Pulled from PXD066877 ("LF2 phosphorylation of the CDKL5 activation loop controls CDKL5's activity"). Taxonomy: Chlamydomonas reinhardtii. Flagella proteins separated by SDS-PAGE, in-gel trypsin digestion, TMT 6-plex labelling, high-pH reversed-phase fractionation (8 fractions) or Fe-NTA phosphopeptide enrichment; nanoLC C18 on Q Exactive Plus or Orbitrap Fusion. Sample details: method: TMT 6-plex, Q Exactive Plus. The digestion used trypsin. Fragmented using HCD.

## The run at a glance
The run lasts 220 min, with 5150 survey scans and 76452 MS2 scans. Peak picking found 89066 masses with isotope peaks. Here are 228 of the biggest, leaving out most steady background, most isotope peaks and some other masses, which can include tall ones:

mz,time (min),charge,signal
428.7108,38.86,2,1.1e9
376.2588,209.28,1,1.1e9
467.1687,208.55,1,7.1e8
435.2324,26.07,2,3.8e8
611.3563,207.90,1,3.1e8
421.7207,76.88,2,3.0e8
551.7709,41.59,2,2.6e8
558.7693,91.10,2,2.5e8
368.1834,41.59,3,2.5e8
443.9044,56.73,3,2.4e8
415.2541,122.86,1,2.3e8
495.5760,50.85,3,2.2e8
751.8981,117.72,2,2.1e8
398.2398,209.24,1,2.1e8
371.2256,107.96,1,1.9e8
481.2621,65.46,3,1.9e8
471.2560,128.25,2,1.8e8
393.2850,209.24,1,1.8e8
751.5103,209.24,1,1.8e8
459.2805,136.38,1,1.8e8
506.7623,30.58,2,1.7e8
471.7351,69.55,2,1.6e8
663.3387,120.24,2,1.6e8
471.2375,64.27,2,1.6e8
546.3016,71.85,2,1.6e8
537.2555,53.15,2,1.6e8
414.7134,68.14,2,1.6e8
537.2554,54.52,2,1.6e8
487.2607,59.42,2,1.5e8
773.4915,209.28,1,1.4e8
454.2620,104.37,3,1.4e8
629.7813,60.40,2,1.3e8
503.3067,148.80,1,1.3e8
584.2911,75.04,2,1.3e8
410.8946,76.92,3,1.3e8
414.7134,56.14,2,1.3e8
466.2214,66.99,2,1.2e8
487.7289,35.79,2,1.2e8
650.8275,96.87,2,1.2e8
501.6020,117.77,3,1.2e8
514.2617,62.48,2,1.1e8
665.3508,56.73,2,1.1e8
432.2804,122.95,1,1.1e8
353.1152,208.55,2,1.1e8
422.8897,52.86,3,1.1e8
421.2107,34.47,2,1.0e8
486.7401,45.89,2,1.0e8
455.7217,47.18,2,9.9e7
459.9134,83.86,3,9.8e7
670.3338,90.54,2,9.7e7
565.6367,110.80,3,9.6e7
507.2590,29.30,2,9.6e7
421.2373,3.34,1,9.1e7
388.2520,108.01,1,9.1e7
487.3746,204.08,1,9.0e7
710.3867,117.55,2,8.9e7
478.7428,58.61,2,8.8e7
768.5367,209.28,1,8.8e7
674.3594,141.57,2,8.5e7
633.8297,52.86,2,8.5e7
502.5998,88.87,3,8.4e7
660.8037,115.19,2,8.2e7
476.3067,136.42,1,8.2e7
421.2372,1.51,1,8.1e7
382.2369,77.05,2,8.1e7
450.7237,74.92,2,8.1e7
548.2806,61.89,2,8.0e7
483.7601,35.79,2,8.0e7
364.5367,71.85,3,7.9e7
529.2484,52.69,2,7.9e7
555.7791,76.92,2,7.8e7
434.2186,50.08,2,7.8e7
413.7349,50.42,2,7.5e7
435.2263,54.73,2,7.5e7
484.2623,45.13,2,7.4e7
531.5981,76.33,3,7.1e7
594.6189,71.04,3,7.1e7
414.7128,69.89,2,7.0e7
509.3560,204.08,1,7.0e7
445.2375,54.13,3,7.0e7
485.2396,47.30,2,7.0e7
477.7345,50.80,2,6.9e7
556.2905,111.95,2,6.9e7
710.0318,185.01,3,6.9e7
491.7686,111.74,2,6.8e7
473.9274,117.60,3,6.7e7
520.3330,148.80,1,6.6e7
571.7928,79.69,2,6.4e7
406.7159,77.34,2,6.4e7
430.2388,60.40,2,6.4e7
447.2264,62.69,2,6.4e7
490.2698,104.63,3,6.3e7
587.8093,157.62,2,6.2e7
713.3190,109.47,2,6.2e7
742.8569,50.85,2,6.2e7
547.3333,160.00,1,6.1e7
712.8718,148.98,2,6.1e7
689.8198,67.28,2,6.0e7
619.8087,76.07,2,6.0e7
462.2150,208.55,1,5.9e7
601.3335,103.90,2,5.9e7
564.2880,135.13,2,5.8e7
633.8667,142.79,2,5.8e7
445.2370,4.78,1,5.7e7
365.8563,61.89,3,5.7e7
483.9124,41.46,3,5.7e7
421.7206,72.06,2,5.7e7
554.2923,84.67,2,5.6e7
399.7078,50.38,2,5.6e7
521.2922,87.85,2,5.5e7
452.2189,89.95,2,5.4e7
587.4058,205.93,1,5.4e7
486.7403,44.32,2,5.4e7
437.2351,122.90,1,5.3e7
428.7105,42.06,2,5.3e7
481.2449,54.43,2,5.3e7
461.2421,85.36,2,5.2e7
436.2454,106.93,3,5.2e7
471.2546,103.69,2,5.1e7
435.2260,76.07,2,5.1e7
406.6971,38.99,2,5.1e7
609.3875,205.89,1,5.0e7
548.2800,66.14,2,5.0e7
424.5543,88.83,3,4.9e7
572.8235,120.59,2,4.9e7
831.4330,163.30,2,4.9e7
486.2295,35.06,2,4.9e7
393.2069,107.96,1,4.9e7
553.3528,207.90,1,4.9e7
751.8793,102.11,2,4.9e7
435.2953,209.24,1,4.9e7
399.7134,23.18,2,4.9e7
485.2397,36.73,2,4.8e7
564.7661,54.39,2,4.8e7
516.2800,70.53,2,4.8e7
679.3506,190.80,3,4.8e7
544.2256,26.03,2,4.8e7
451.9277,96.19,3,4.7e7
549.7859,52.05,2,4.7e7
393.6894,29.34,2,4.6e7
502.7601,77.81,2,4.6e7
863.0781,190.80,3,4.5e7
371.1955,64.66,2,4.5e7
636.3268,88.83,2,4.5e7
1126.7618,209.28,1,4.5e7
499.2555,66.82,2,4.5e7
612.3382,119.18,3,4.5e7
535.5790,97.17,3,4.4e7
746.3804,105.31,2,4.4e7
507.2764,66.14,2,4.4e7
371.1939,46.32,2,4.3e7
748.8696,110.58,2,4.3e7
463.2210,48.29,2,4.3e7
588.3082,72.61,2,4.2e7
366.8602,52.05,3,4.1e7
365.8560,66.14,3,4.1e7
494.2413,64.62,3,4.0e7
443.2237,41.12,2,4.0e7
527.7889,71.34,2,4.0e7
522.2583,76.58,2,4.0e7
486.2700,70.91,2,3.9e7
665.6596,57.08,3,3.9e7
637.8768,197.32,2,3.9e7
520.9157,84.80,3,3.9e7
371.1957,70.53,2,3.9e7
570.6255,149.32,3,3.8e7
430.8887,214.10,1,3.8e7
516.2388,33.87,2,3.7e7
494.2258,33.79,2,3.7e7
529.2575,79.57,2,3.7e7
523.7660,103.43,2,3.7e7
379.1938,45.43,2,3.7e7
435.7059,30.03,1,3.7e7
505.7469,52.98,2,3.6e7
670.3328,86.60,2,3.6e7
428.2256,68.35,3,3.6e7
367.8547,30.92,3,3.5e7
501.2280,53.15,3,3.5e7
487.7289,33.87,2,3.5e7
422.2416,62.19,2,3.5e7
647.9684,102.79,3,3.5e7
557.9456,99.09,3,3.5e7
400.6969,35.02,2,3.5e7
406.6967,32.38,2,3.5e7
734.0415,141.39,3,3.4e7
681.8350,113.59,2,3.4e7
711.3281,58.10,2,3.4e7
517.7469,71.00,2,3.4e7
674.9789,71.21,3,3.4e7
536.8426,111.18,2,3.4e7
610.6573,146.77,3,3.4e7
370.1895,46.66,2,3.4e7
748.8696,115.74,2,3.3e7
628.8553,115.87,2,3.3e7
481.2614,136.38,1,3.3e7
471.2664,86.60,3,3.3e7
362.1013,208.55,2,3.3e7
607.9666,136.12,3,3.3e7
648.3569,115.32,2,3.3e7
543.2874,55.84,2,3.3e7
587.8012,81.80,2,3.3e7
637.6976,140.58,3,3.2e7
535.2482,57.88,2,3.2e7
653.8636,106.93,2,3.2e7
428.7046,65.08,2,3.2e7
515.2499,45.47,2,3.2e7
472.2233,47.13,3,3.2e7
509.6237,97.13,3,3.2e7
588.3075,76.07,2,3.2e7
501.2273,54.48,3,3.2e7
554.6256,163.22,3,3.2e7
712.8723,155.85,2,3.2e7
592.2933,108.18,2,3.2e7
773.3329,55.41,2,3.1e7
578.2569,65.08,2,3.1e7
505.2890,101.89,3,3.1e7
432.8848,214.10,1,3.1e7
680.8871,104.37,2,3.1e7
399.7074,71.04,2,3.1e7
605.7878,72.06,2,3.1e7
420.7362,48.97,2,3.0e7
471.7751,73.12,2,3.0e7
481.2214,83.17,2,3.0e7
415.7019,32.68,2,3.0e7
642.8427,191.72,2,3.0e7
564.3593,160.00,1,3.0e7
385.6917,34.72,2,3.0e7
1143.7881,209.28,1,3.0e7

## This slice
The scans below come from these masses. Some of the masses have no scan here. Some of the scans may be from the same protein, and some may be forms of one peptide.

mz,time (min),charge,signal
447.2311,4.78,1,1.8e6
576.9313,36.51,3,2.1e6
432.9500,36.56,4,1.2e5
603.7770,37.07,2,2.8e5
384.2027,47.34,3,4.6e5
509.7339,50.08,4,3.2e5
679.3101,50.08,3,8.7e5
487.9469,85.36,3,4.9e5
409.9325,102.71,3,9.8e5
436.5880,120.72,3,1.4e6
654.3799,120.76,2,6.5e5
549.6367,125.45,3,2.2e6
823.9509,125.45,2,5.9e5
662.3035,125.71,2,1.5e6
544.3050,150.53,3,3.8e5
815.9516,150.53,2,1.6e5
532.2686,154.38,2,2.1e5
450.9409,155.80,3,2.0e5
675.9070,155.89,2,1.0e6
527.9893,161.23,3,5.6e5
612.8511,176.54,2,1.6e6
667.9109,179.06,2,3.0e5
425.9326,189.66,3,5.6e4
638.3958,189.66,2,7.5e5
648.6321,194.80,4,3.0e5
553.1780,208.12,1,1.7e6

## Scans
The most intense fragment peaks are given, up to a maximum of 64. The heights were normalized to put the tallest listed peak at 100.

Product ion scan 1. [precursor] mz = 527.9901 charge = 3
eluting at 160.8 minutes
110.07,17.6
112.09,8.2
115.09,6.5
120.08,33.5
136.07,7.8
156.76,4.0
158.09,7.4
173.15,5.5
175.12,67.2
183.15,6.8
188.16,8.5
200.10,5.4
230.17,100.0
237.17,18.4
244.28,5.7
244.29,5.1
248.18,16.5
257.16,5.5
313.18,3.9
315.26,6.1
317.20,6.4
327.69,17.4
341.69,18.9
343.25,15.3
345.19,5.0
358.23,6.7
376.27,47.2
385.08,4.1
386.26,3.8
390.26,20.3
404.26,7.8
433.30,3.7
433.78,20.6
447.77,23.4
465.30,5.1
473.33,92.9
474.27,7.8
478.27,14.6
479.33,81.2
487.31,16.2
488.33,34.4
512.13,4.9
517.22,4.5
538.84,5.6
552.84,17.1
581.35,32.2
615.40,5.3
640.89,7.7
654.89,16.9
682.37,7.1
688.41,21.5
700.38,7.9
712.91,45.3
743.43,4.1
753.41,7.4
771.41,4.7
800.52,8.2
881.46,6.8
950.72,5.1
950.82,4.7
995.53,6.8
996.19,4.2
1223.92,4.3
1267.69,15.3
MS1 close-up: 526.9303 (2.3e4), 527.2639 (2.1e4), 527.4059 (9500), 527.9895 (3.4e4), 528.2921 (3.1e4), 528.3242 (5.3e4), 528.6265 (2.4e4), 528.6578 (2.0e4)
Putative peptide: [TMT6plex]-K[TMT6plex]GYSPIGFVR
ID confidence: 0.99
Fragment annotation:
175.12: y1
478.27: y4
688.41: y6
995.53: y9
404.26: b3^2
447.77: b4^2
552.84: b6^2
581.35: b7^2
654.89: b8^2
158.09: y1-NH3
257.16: y2-NH3
112.09: imm. R-NH3
120.08: imm. F
136.07: imm. Y
230.17: whole tag

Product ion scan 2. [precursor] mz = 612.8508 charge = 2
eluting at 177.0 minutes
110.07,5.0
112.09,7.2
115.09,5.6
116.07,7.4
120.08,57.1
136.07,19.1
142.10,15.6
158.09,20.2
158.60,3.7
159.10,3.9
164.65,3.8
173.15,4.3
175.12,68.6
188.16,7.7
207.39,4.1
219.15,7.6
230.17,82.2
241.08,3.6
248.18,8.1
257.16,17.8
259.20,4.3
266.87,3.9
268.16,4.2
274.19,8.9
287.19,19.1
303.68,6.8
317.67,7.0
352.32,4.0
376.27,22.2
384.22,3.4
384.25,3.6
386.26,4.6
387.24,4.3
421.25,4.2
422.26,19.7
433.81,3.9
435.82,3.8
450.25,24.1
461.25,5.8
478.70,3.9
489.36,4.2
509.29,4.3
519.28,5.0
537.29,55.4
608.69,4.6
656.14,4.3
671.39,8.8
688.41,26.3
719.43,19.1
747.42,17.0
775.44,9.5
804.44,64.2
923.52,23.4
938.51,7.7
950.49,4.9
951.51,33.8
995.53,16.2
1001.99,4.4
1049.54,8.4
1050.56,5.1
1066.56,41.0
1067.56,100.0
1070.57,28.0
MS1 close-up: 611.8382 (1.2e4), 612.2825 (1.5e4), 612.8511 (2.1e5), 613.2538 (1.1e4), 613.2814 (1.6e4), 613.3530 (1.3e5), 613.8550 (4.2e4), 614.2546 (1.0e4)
Putative peptide: [TMT6plex]-GYSPIGFVR
ID confidence: 0.99
Fragment annotation:
175.12: y1
274.19: y2
421.25: y3
688.41: y6
775.44: y7
938.51: y8
287.19: b1
450.25: b2
537.29: b3
747.42: b5
804.44: b6
951.51: b7
158.09: y1-NH3
257.16: y2-NH3
461.25: y4-NH3
671.39: y6-NH3
519.28: b3-H2O
259.20: a1
422.26: a2
509.29: a3
719.43: a5
923.52: a7
268.16: int(PIG)
112.09: imm. R-NH3
120.08: imm. F
136.07: imm. Y
230.17: whole tag

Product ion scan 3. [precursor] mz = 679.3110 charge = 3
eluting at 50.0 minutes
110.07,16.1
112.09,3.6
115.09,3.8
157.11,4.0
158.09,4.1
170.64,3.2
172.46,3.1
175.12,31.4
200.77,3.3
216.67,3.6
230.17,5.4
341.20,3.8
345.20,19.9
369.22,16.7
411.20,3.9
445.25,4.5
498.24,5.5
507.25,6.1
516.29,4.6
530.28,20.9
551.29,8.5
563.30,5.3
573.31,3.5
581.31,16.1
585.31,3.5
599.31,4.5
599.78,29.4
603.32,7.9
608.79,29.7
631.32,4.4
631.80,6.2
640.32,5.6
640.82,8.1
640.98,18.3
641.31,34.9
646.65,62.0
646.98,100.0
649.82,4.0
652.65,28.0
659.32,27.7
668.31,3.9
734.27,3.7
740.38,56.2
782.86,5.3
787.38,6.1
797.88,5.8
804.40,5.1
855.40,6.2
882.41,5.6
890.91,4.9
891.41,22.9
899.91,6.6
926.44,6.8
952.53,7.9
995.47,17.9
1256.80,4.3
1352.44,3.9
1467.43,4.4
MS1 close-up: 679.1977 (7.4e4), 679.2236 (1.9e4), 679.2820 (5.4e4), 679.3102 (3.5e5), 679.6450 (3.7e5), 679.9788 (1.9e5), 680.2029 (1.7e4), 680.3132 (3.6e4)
Putative peptide: [TMT6plex]-DGQEQRS[Phospho]ADHSAAQAR
ID confidence: 0.99
Fragment annotation:
175.12: y1
445.25: y4
516.29: y5
603.32: y6
740.38: y7
855.40: y8
926.44: y9
345.20: b1
530.28: b3
659.32: b4
787.38: b5
157.11: y1-H2O
158.09: y1-NH3
585.31: y6-H2O
995.47: y10-H3PO4
498.24: y10-H3PO4^2
640.32: y12-H3PO4^2
641.31: b4-H2O
599.78: b9-H3PO4^2
668.31: b10-H3PO4^2
782.86: b13-H3PO4^2
882.41: b15-H3PO4^2
631.32: a4
646.65: p-H3PO4^3
110.07: imm. H
112.09: imm. R-NH3
230.17: whole tag
640.82: y12-H3PO4^2 isotope
646.98: p-H3PO4^3 isotope

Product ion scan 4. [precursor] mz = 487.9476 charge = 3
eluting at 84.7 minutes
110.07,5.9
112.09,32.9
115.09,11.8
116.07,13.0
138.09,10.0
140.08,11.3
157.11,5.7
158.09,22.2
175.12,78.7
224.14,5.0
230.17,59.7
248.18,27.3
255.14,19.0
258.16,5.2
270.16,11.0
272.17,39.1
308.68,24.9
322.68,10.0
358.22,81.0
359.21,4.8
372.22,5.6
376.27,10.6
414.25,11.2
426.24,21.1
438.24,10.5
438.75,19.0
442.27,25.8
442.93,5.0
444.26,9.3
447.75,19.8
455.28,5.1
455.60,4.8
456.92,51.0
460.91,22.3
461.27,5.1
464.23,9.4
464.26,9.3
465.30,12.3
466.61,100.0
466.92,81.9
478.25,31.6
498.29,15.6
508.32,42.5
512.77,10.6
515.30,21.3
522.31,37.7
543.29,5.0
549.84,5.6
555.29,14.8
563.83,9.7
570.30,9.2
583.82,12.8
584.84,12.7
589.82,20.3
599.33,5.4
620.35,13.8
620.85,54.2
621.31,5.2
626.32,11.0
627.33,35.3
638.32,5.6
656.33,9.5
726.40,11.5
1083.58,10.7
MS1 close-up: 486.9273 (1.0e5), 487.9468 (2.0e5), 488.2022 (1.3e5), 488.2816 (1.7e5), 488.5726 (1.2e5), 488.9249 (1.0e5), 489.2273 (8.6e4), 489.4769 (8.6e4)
Putative peptide: [TMT6plex]-GLDK[TMT6plex]GNM[Oxidation]PR
ID confidence: 0.99
Fragment annotation:
175.12: y1
272.17: y2
515.30: b3
465.30: b5^2
522.31: b6^2
157.11: y1-H2O
158.09: y1-NH3
255.14: y2-NH3
466.61: p-CH4SO^3
112.09: imm. R-NH3
230.17: whole tag

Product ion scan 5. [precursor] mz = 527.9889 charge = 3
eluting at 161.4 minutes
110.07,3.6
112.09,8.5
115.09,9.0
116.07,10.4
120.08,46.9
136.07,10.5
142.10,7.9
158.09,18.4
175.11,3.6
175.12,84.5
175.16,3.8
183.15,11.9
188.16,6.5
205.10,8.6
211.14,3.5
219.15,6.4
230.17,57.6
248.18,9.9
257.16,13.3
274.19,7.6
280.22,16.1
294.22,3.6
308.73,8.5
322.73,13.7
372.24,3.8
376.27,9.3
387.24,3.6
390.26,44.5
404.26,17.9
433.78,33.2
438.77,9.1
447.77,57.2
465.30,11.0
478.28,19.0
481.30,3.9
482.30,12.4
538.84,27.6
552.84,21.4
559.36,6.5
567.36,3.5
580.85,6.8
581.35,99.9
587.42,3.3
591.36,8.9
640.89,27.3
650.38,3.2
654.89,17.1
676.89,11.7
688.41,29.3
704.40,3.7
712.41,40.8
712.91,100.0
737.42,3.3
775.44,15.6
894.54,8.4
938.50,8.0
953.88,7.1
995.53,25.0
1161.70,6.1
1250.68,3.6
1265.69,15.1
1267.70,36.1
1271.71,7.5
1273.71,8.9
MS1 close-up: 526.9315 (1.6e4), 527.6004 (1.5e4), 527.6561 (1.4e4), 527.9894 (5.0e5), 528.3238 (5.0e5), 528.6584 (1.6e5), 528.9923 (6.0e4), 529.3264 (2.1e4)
Same precursor as scan 1. Shared peaks include scan 1's b4^2, b6^2, b7^2, b8^2, y1, y4, y6 and y9.
Putative peptide: [TMT6plex]-K[TMT6plex]GYSPIGFVR
ID confidence: 0.99
Fragment annotation:
175.12: y1
274.19: y2
478.28: y4
591.36: y5
688.41: y6
775.44: y7
938.50: y8
995.53: y9
587.42: b1
294.22: b1^2
322.73: b2^2
404.26: b3^2
894.54: b4
447.77: b4^2
552.84: b6^2
1161.70: b7
581.35: b7^2
654.89: b8^2
158.09: y1-NH3
257.16: y2-NH3
438.77: b4-H2O^2
183.15: int(PI-CO)
205.10: int(GF)
211.14: int(PI)
112.09: imm. R-NH3
120.08: imm. F
136.07: imm. Y
230.17: whole tag

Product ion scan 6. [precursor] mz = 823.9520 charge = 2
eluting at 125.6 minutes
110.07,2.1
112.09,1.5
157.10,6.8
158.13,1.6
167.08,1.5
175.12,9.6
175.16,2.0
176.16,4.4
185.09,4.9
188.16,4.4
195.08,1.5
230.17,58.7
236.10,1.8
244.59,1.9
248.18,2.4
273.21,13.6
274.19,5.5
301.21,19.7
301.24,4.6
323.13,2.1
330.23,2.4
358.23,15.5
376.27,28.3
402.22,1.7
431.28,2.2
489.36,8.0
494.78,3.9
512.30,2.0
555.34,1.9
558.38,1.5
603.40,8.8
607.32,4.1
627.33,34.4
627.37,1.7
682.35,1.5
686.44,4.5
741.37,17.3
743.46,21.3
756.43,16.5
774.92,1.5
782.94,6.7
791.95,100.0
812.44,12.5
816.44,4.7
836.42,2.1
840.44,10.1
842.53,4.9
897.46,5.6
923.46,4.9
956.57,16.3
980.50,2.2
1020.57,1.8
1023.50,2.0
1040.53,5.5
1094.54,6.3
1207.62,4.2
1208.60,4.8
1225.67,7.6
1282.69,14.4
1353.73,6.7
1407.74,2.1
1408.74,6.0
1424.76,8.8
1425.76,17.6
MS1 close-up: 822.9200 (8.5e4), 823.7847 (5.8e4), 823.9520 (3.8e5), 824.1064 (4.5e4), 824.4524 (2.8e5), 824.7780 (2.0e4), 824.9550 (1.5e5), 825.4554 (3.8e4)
Putative peptide: [TMT6plex]-AGPGDNVGM[Oxidation]NIK[TMT6plex]
ID confidence: 0.99
Fragment annotation:
376.27: y1
489.36: y2
603.40: y3
1020.57: y7
301.21: b1
358.23: b2
512.30: b4
627.33: b5
741.37: b6
840.44: b7
897.46: b8
686.44: y4-CH4SO
743.46: y5-CH4SO
842.53: y6-CH4SO
956.57: y7-CH4SO
1225.67: y10-CH4SO
1282.69: y11-CH4SO
980.50: b9-CH4SO
1094.54: b10-CH4SO
1207.62: b11-CH4SO
273.21: a1
330.23: a2
812.44: a7
791.95: p-CH4SO^2
230.17: whole tag

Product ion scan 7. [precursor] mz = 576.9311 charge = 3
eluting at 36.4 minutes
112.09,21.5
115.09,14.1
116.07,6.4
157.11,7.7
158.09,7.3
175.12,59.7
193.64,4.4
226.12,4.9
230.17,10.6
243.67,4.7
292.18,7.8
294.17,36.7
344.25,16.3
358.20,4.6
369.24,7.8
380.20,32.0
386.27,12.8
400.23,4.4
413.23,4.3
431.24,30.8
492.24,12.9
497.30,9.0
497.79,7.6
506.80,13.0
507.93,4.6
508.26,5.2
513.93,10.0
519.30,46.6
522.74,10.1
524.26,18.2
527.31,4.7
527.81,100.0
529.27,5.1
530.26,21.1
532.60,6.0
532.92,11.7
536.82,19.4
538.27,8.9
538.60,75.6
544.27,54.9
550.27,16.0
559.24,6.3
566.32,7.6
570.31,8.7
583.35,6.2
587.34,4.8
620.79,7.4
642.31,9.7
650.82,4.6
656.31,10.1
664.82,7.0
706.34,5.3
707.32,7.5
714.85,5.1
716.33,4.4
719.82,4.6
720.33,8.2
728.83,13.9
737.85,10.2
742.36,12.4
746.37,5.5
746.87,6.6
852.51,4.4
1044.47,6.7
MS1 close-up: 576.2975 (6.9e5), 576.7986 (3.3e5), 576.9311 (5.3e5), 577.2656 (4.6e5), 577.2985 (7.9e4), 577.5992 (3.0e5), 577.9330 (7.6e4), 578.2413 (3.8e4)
Putative peptide: [TMT6plex]-RQS[Phospho]C[Carbamidomethyl]EGDRGAQR
ID confidence: 0.99
Fragment annotation:
175.12: y1
431.24: y4
587.34: y5
294.17: y5^2
380.20: y7^2
386.27: b1
193.64: b1^2
157.11: y1-H2O
158.09: y1-NH3
413.23: y4-H2O
570.31: y5-NH3
742.36: y7-NH3
559.24: y10-H3PO4^2
497.30: b2-NH3
583.35: b3-H3PO4
292.18: b3-H3PO4^2
1044.47: b7-H3PO4
522.74: b7-H3PO4^2
664.82: b10-H3PO4^2
544.27: p-H3PO4^3
112.09: imm. R-NH3
230.17: whole tag

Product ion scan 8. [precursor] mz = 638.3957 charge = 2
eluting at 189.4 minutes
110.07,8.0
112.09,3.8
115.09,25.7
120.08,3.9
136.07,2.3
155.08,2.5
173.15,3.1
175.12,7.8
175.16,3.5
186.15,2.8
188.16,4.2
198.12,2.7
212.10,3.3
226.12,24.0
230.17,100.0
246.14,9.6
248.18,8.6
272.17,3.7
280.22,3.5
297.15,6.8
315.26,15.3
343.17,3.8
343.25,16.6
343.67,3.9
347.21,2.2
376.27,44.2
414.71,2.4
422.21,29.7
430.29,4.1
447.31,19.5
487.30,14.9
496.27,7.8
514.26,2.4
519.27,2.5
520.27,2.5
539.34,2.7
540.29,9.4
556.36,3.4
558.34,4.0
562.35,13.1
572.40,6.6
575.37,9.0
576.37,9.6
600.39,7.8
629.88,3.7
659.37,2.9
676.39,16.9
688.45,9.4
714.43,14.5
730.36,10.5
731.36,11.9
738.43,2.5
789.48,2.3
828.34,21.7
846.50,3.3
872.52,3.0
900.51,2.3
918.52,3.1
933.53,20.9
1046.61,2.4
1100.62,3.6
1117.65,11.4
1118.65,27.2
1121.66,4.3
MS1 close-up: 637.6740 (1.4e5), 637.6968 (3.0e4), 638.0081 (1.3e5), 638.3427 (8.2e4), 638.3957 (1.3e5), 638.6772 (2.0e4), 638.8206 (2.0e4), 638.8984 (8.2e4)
Putative peptide: [TMT6plex]-ISGINWK[TMT6plex]
ID confidence: 0.99
Fragment annotation:
376.27: y1
562.35: y2
676.39: y3
789.48: y4
846.50: y5
933.53: y6
343.25: b1
430.29: b2
487.30: b3
600.39: b4
714.43: b5
900.51: b6
659.37: y3-NH3
315.26: a1
572.40: a4
872.52: a6
629.88: p-NH3^2
230.17: whole tag

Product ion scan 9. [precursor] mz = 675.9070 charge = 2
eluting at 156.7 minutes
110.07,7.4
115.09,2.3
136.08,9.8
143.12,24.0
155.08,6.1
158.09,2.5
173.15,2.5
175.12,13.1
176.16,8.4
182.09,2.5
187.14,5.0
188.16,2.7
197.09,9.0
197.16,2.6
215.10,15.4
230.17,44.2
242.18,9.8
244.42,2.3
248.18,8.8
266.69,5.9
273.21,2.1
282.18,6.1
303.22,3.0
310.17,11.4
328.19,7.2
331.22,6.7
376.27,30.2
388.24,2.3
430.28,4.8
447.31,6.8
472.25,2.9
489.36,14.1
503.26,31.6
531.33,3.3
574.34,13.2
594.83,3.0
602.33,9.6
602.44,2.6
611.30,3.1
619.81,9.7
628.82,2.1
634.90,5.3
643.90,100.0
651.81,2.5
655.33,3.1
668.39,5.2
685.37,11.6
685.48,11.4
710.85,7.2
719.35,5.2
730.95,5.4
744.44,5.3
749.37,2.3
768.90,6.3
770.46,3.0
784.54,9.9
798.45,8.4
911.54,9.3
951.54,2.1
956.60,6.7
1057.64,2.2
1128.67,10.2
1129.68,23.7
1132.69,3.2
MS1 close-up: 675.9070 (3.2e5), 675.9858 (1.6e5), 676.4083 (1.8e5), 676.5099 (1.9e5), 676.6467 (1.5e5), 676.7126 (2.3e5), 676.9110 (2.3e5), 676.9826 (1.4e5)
Putative peptide: [TMT6plex]-TGDVM[Oxidation]ILK[TMT6plex]
ID confidence: 0.99
Fragment annotation:
376.27: y1
489.36: y2
602.44: y3
331.22: b1
388.24: b2
503.26: b3
602.33: b4
749.37: b5
685.48: y4-CH4SO
784.54: y5-CH4SO
956.60: y7-CH4SO
685.37: b5-CH4SO
798.45: b6-CH4SO
911.54: b7-CH4SO
303.22: a1
574.34: a4
643.90: p-CH4SO^2
230.17: whole tag

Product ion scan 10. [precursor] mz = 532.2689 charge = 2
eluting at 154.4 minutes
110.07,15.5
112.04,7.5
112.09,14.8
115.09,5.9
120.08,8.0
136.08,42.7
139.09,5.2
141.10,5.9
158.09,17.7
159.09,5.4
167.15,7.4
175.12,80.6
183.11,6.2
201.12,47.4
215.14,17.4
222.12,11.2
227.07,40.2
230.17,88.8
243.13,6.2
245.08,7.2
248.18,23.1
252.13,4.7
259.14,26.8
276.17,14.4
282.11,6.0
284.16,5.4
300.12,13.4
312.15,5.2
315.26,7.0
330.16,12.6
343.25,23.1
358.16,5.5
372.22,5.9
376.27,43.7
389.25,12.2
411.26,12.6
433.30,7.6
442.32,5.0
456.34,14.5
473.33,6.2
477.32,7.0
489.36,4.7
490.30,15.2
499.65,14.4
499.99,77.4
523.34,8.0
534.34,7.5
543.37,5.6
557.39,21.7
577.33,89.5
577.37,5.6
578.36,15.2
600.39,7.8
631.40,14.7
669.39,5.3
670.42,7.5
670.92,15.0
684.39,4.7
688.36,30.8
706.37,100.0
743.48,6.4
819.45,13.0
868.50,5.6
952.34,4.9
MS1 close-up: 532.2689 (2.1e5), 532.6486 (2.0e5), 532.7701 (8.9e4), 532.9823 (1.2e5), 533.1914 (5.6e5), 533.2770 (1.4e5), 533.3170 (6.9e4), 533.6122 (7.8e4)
Putative peptide: [Acetyl]-SDIESTLTR
ID confidence: 0.99
Fragment annotation:
175.12: y1
276.17: y2
389.25: y3
490.30: y4
577.33: y5
706.37: y6
819.45: y7
245.08: b2
358.16: b3
158.09: y1-NH3
259.14: y2-NH3
372.22: y3-NH3
688.36: y6-H2O
227.07: b2-H2O
330.16: a3
112.09: imm. R-NH3

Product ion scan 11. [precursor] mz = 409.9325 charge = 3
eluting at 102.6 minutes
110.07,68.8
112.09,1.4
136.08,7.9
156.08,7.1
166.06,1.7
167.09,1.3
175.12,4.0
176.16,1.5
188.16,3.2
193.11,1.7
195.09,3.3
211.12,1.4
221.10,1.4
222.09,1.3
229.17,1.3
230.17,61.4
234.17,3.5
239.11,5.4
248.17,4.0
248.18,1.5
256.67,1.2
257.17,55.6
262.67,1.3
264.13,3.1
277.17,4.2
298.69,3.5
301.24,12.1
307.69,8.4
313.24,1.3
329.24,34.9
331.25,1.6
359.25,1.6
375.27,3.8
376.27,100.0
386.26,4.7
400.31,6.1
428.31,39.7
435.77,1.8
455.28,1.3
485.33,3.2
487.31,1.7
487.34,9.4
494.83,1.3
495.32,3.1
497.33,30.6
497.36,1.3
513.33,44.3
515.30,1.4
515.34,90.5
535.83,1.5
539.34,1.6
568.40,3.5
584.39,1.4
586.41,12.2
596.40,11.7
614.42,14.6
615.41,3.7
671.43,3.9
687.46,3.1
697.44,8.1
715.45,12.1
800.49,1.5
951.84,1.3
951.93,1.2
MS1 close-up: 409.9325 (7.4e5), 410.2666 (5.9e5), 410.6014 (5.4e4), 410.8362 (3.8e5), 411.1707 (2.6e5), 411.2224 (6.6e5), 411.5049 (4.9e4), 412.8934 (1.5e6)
Putative peptide: [TMT6plex]-VVSVTHK[TMT6plex]
ID confidence: 0.99
Fragment annotation:
376.27: y1
513.33: y2
257.17: y2^2
307.69: y3^2
800.49: y5
329.24: b1
428.31: b2
515.34: b3
715.45: b5
359.25: y1-NH3
495.32: y2-H2O
298.69: y3-H2O^2
497.33: b3-H2O
596.40: b4-H2O
697.44: b5-H2O
301.24: a1
400.31: a2
487.34: a3
687.46: a5
211.12: int(TH-CO)
221.10: int(TH-H2O)
239.11: int(TH)
110.07: imm. H
230.17: whole tag

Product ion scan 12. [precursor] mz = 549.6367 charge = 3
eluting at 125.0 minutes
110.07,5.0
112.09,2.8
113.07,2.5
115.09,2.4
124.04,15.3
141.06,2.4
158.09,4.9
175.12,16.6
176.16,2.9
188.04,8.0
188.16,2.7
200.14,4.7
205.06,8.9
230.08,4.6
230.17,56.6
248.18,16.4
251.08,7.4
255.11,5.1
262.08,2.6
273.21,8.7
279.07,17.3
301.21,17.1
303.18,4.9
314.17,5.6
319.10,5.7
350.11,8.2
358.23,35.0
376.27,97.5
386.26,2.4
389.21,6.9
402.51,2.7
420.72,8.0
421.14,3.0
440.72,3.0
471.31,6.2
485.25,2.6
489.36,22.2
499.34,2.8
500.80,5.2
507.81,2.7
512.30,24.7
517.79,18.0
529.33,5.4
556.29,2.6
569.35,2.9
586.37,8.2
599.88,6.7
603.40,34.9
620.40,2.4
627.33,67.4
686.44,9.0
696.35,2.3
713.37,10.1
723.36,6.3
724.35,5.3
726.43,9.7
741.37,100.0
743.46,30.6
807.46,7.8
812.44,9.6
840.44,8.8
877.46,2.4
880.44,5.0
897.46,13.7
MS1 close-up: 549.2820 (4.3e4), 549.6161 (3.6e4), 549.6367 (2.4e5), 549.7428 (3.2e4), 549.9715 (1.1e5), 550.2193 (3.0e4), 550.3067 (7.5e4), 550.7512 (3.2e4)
The same neutral mass as scan 6, in a different charge state. Shared peaks include that scan's b4, b5, b6, b7, b8, y1, y2 and y3.
Putative peptide: [TMT6plex]-AGPGDNVGM[Oxidation]NIK[TMT6plex]
ID confidence: 0.99
Fragment annotation:
376.27: y1
489.36: y2
603.40: y3
807.46: y5
301.21: b1
358.23: b2
512.30: b4
627.33: b5
741.37: b6
840.44: b7
897.46: b8
586.37: y3-NH3
686.44: y4-CH4SO
743.46: y5-CH4SO
723.36: b6-H2O
724.35: b6-NH3
273.21: a1
713.37: a6
812.44: a7
205.06: int(GM[Oxidation])
230.08: int(DN)
262.08: int(M[Oxidation]N)
319.10: int(GM[Oxidation]N)
230.17: whole tag

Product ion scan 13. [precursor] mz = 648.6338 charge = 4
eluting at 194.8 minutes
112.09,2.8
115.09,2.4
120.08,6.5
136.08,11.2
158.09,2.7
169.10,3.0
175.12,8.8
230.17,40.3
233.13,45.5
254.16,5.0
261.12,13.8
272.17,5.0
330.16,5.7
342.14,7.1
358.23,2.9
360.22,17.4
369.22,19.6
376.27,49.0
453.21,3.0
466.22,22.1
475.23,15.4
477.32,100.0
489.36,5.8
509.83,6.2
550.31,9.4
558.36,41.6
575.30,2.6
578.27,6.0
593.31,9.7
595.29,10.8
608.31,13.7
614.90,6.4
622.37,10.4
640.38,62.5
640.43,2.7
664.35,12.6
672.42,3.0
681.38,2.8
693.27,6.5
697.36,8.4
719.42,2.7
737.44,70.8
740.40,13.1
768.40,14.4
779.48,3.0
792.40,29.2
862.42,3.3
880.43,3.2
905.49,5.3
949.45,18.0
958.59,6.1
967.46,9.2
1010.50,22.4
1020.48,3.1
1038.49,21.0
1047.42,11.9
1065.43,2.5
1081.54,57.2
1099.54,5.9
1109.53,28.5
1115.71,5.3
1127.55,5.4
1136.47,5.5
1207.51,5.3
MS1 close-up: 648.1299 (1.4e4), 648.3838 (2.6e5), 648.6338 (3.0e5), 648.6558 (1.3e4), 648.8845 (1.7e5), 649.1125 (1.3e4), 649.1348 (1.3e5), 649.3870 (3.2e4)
Putative peptide: [TMT6plex]-DFTAQIQTLDIPGEVK[TMT6plex]K[TMT6plex] as its M+1 isotope
ID confidence: 0.99
Fragment annotation:
376.27: y1
509.83: y5^2
1115.71: y6
558.36: y6^2
614.90: y7^2
672.42: y8^2
779.48: y10^2
593.31: b3
664.35: b4
792.40: b5
905.49: b6
575.30: b3-H2O
120.08: imm. F
230.17: whole tag

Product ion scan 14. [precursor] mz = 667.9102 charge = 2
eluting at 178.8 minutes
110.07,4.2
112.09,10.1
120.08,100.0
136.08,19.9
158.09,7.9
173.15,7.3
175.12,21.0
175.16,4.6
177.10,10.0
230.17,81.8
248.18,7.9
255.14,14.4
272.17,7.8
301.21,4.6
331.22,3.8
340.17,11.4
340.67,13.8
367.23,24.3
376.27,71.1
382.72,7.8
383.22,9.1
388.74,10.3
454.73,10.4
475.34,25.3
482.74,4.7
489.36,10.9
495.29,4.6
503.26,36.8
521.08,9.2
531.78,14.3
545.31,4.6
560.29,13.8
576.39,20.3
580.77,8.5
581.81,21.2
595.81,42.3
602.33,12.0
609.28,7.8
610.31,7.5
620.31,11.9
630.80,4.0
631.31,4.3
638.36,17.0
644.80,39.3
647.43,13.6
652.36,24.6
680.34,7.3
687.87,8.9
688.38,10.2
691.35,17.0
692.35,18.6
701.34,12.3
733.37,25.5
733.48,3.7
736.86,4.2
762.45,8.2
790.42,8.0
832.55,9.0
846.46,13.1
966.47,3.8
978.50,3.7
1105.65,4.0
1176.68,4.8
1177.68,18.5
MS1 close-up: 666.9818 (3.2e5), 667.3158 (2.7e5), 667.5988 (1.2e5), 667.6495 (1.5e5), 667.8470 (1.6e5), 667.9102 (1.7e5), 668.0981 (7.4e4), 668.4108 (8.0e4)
Compared with scan 9, this peptide measures about 15.99 Da lighter. The peaks in common include that scan's b1, b3, b4, y1 and y2. Moved by the same mass: that scan's b5 to 733.37.
Putative peptide: [TMT6plex]-TGDVMILK[TMT6plex]
ID confidence: 0.99
Fragment annotation:
376.27: y1
489.36: y2
733.48: y4
832.55: y5
331.22: b1
503.26: b3
602.33: b4
733.37: b5
846.46: b6
230.17: whole tag

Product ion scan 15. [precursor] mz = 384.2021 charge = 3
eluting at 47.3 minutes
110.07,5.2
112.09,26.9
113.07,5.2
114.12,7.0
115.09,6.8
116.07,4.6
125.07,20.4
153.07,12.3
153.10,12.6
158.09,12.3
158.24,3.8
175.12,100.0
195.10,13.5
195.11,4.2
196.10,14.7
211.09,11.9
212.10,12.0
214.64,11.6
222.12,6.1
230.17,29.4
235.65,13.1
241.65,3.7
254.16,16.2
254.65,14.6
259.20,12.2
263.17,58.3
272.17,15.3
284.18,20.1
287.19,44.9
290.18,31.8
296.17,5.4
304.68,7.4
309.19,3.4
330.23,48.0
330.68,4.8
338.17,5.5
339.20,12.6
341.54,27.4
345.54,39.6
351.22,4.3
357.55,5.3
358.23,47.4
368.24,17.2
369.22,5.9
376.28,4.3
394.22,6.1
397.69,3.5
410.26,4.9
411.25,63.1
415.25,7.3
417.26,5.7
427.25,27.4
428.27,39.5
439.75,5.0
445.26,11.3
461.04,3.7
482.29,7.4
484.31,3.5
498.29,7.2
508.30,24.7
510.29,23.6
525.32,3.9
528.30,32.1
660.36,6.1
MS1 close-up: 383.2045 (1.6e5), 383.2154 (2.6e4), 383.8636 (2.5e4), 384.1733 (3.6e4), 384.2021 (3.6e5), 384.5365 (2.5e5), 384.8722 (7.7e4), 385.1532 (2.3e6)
Putative peptide: [TMT6plex]-GAST[Phospho]PPRR
ID confidence: 0.98
Fragment annotation:
175.12: y1
428.27: y3
214.64: y3^2
525.32: y4
263.17: y4^2
287.19: b1
358.23: b2
445.26: b3
158.09: y1-NH3
410.26: y3-H2O
411.25: y3-NH3
508.30: y4-NH3
254.65: y4-NH3^2
304.68: y5-H3PO4^2
427.25: b3-H2O
528.30: b4-H3PO4
439.75: b7-H3PO4^2
259.20: a1
330.23: a2
417.26: a3
195.11: int(PP)
254.16: int(PR)
351.22: int(PPR)
112.09: imm. R-NH3
230.17: whole tag

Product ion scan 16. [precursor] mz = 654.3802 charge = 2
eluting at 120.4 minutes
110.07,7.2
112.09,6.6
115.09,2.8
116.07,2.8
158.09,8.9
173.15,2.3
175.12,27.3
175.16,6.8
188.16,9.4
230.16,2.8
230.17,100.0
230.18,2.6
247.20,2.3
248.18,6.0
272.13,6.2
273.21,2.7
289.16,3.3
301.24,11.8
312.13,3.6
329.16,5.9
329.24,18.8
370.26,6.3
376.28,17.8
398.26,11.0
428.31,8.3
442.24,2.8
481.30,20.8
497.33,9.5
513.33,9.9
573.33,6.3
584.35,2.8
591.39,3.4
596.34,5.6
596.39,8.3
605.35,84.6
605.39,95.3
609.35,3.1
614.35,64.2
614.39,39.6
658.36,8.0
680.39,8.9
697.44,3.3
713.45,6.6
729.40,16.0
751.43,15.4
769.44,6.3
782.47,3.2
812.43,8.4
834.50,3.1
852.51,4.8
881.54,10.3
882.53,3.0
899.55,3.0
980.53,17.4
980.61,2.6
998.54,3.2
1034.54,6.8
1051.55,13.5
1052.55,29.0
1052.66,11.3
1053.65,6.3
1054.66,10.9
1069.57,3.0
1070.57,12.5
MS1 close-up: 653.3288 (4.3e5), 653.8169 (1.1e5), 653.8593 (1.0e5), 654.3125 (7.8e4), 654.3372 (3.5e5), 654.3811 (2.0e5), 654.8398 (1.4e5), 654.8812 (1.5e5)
Compared with scan 11, the neutral mass is about 79.97 Da heavier. The peaks in common include scan 11's b1, b2, y1 and y2.
Putative peptide: [TMT6plex]-VVS[Phospho]VTHK[TMT6plex]
ID confidence: 0.95
Fragment annotation:
376.28: y1
513.33: y2
713.45: y4
329.24: b1
428.31: b2
782.47: y5-H3PO4
881.54: y6-H3PO4
497.33: b3-H3PO4
596.39: b4-H3PO4
697.44: b5-H3PO4
834.50: b6-H3PO4
301.24: a1
605.39: p-H3PO4^2
110.07: imm. H
230.17: whole tag

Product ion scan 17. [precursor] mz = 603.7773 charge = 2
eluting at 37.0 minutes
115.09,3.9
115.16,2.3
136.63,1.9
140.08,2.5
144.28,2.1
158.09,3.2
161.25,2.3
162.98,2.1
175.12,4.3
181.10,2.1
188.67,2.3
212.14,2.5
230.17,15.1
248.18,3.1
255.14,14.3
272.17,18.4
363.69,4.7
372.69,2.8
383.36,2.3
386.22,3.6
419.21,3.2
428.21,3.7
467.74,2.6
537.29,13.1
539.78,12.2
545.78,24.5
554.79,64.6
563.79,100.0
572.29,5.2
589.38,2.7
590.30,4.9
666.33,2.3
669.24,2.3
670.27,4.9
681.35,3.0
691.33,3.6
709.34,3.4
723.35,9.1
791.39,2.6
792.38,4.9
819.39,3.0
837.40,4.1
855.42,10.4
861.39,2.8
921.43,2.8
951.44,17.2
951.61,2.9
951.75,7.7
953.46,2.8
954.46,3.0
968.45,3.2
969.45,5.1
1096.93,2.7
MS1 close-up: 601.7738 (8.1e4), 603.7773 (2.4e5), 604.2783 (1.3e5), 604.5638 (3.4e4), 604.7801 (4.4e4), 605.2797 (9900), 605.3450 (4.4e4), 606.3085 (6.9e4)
Putative peptide: [TMT6plex]-SS[Phospho]GEHQPR
ID confidence: 0.75
Not ruled out: [TMT6plex]-S[Phospho]SGEHQPR (0.25)
Fragment annotation (best match):
175.12: y1
272.17: y2
537.29: y4
666.33: y5
723.35: y6
670.27: b4
158.09: y1-NH3
255.14: y2-NH3
792.38: y7-H3PO4
386.22: b2-H3PO4
572.29: b4-H3PO4
709.34: b5-H3PO4
837.40: b6-H3PO4
419.21: b6-H3PO4^2
467.74: b7-H3PO4^2
554.79: p-H3PO4^2
230.17: whole tag

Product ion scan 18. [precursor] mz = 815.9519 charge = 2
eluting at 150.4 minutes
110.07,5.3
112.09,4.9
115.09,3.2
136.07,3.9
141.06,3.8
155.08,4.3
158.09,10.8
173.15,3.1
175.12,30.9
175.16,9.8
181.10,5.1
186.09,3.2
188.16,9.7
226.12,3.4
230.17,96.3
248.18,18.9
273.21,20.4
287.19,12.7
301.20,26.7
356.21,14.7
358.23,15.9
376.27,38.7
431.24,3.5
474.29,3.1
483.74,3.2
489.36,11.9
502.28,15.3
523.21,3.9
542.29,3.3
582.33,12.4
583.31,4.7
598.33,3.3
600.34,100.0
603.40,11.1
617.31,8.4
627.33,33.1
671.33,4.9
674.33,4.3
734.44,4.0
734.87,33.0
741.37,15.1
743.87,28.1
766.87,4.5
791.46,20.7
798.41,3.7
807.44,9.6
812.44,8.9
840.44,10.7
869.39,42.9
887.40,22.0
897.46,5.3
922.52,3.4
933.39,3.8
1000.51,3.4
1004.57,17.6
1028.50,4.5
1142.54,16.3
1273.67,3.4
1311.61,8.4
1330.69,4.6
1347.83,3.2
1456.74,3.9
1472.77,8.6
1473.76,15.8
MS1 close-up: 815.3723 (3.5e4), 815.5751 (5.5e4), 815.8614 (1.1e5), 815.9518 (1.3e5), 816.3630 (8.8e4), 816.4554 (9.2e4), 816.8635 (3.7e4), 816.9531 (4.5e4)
Relative to scan 12, the neutral mass is about 16.00 Da lighter. Shared peaks include scan 12's b2, b5, b6, b7, b8, y1, y2 and y3. Moved by the same mass: that scan's y5 to 791.46.
Putative peptide: [TMT6plex]-AGPGDNVGMNIK[TMT6plex]
ID confidence: 0.99
Fragment annotation:
376.27: y1
489.36: y2
603.40: y3
734.44: y4
791.46: y5
1004.57: y7
1273.67: y10
1330.69: y11
301.20: b1
358.23: b2
627.33: b5
741.37: b6
840.44: b7
897.46: b8
1028.50: b9
1142.54: b10
273.21: a1
812.44: a7
1000.51: a9
807.44: p-NH3^2
230.17: whole tag

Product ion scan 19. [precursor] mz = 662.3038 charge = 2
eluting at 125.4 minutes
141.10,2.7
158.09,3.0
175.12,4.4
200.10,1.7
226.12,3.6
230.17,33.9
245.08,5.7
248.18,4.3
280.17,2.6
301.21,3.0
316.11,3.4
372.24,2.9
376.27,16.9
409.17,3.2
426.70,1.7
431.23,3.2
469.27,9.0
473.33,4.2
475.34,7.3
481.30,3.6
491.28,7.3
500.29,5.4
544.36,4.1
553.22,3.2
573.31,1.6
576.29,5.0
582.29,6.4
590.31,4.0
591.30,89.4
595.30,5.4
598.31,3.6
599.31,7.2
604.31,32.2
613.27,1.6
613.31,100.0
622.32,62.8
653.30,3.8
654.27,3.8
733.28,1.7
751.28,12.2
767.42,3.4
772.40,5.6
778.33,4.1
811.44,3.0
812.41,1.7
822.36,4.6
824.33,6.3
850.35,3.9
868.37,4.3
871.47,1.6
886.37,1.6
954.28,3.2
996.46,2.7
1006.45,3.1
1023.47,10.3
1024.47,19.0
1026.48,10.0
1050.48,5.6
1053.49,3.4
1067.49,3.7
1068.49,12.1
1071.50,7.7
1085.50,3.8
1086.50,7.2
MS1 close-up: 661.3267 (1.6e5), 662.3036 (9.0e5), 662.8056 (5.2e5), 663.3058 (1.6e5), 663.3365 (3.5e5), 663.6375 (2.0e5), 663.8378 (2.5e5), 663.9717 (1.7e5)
Putative peptide: unassigned

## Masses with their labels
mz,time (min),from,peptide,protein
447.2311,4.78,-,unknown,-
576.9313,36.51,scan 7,[TMT6plex]-RQS[Phospho]C[Carbamidomethyl]EGDRGAQR,Uncharacterized protein (A8IS98)
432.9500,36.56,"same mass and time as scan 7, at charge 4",[TMT6plex]-RQS[Phospho]C[Carbamidomethyl]EGDRGAQR,Uncharacterized protein (A8IS98)
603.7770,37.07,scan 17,[TMT6plex]-SS[Phospho]GEHQPR (site uncertain),Uncharacterized protein (A8IS98)
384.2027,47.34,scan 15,[TMT6plex]-GAST[Phospho]PPRR,Uncharacterized protein (A8IS98)
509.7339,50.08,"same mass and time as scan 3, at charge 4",[TMT6plex]-DGQEQRS[Phospho]ADHSAAQAR,Uncharacterized protein (A8IS98)
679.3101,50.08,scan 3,[TMT6plex]-DGQEQRS[Phospho]ADHSAAQAR,Uncharacterized protein (A8IS98)
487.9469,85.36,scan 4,[TMT6plex]-GLDK[TMT6plex]GNM[Oxidation]PR,"Elongation factor Tu, chloroplastic (A0A2K3D3E1)"
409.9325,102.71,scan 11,[TMT6plex]-VVSVTHK[TMT6plex],"Elongation factor Tu, chloroplastic (A0A2K3D3E1)"
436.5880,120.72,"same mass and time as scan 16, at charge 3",[TMT6plex]-VVS[Phospho]VTHK[TMT6plex],"Elongation factor Tu, chloroplastic (A0A2K3D3E1)"
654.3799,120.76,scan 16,[TMT6plex]-VVS[Phospho]VTHK[TMT6plex],"Elongation factor Tu, chloroplastic (A0A2K3D3E1)"
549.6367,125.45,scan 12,[TMT6plex]-AGPGDNVGM[Oxidation]NIK[TMT6plex],"Elongation factor Tu, chloroplastic (A0A2K3D3E1)"
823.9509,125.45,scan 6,[TMT6plex]-AGPGDNVGM[Oxidation]NIK[TMT6plex],"Elongation factor Tu, chloroplastic (A0A2K3D3E1)"
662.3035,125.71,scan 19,unknown,-
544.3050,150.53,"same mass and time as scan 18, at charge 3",[TMT6plex]-AGPGDNVGMNIK[TMT6plex],"Elongation factor Tu, chloroplastic (A0A2K3D3E1)"
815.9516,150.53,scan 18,[TMT6plex]-AGPGDNVGMNIK[TMT6plex],"Elongation factor Tu, chloroplastic (A0A2K3D3E1)"
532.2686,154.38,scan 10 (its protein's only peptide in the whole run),[Acetyl]-SDIESTLTR,Dynein light chain roadblock (A8IY95) (rests on one peptide)
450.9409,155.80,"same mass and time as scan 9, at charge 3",[TMT6plex]-TGDVM[Oxidation]ILK[TMT6plex],"Elongation factor Tu, chloroplastic (A0A2K3D3E1)"
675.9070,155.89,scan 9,[TMT6plex]-TGDVM[Oxidation]ILK[TMT6plex],"Elongation factor Tu, chloroplastic (A0A2K3D3E1)"
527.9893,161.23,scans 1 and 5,[TMT6plex]-K[TMT6plex]GYSPIGFVR,"Elongation factor Tu, chloroplastic (A0A2K3D3E1)"
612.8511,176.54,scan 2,[TMT6plex]-GYSPIGFVR,"Elongation factor Tu, chloroplastic (A0A2K3D3E1)"
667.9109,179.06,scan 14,[TMT6plex]-TGDVMILK[TMT6plex],"Elongation factor Tu, chloroplastic (A0A2K3D3E1)"
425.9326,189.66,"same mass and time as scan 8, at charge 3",[TMT6plex]-ISGINWK[TMT6plex],"Elongation factor Tu, chloroplastic (A0A2K3D3E1)"
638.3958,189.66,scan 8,[TMT6plex]-ISGINWK[TMT6plex],"Elongation factor Tu, chloroplastic (A0A2K3D3E1)"
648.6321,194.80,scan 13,[TMT6plex]-DFTAQIQTLDIPGEVK[TMT6plex]K[TMT6plex] as its M+1 isotope,"Elongation factor Tu, chloroplastic (A0A2K3D3E1)"
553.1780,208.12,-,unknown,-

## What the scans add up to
- Scans 1, 2, 4, 5, 6, 8, 9, 11, 12, 13, 14, 16 and 18: 8 peptides of Elongation factor Tu, chloroplastic (CHLRE_12g498600v5, A0A2K3D3E1). These scans cover residues 359-387, 397-422, 430-436 and 496-502 of its 502 residues.
- Scans 3, 7, 15 and 17: 4 peptides of Uncharacterized protein (CHLRE_16g685050v5, A8IS98). These scans cover residues 58-65, 81-96 and 148-166 of its 316 residues.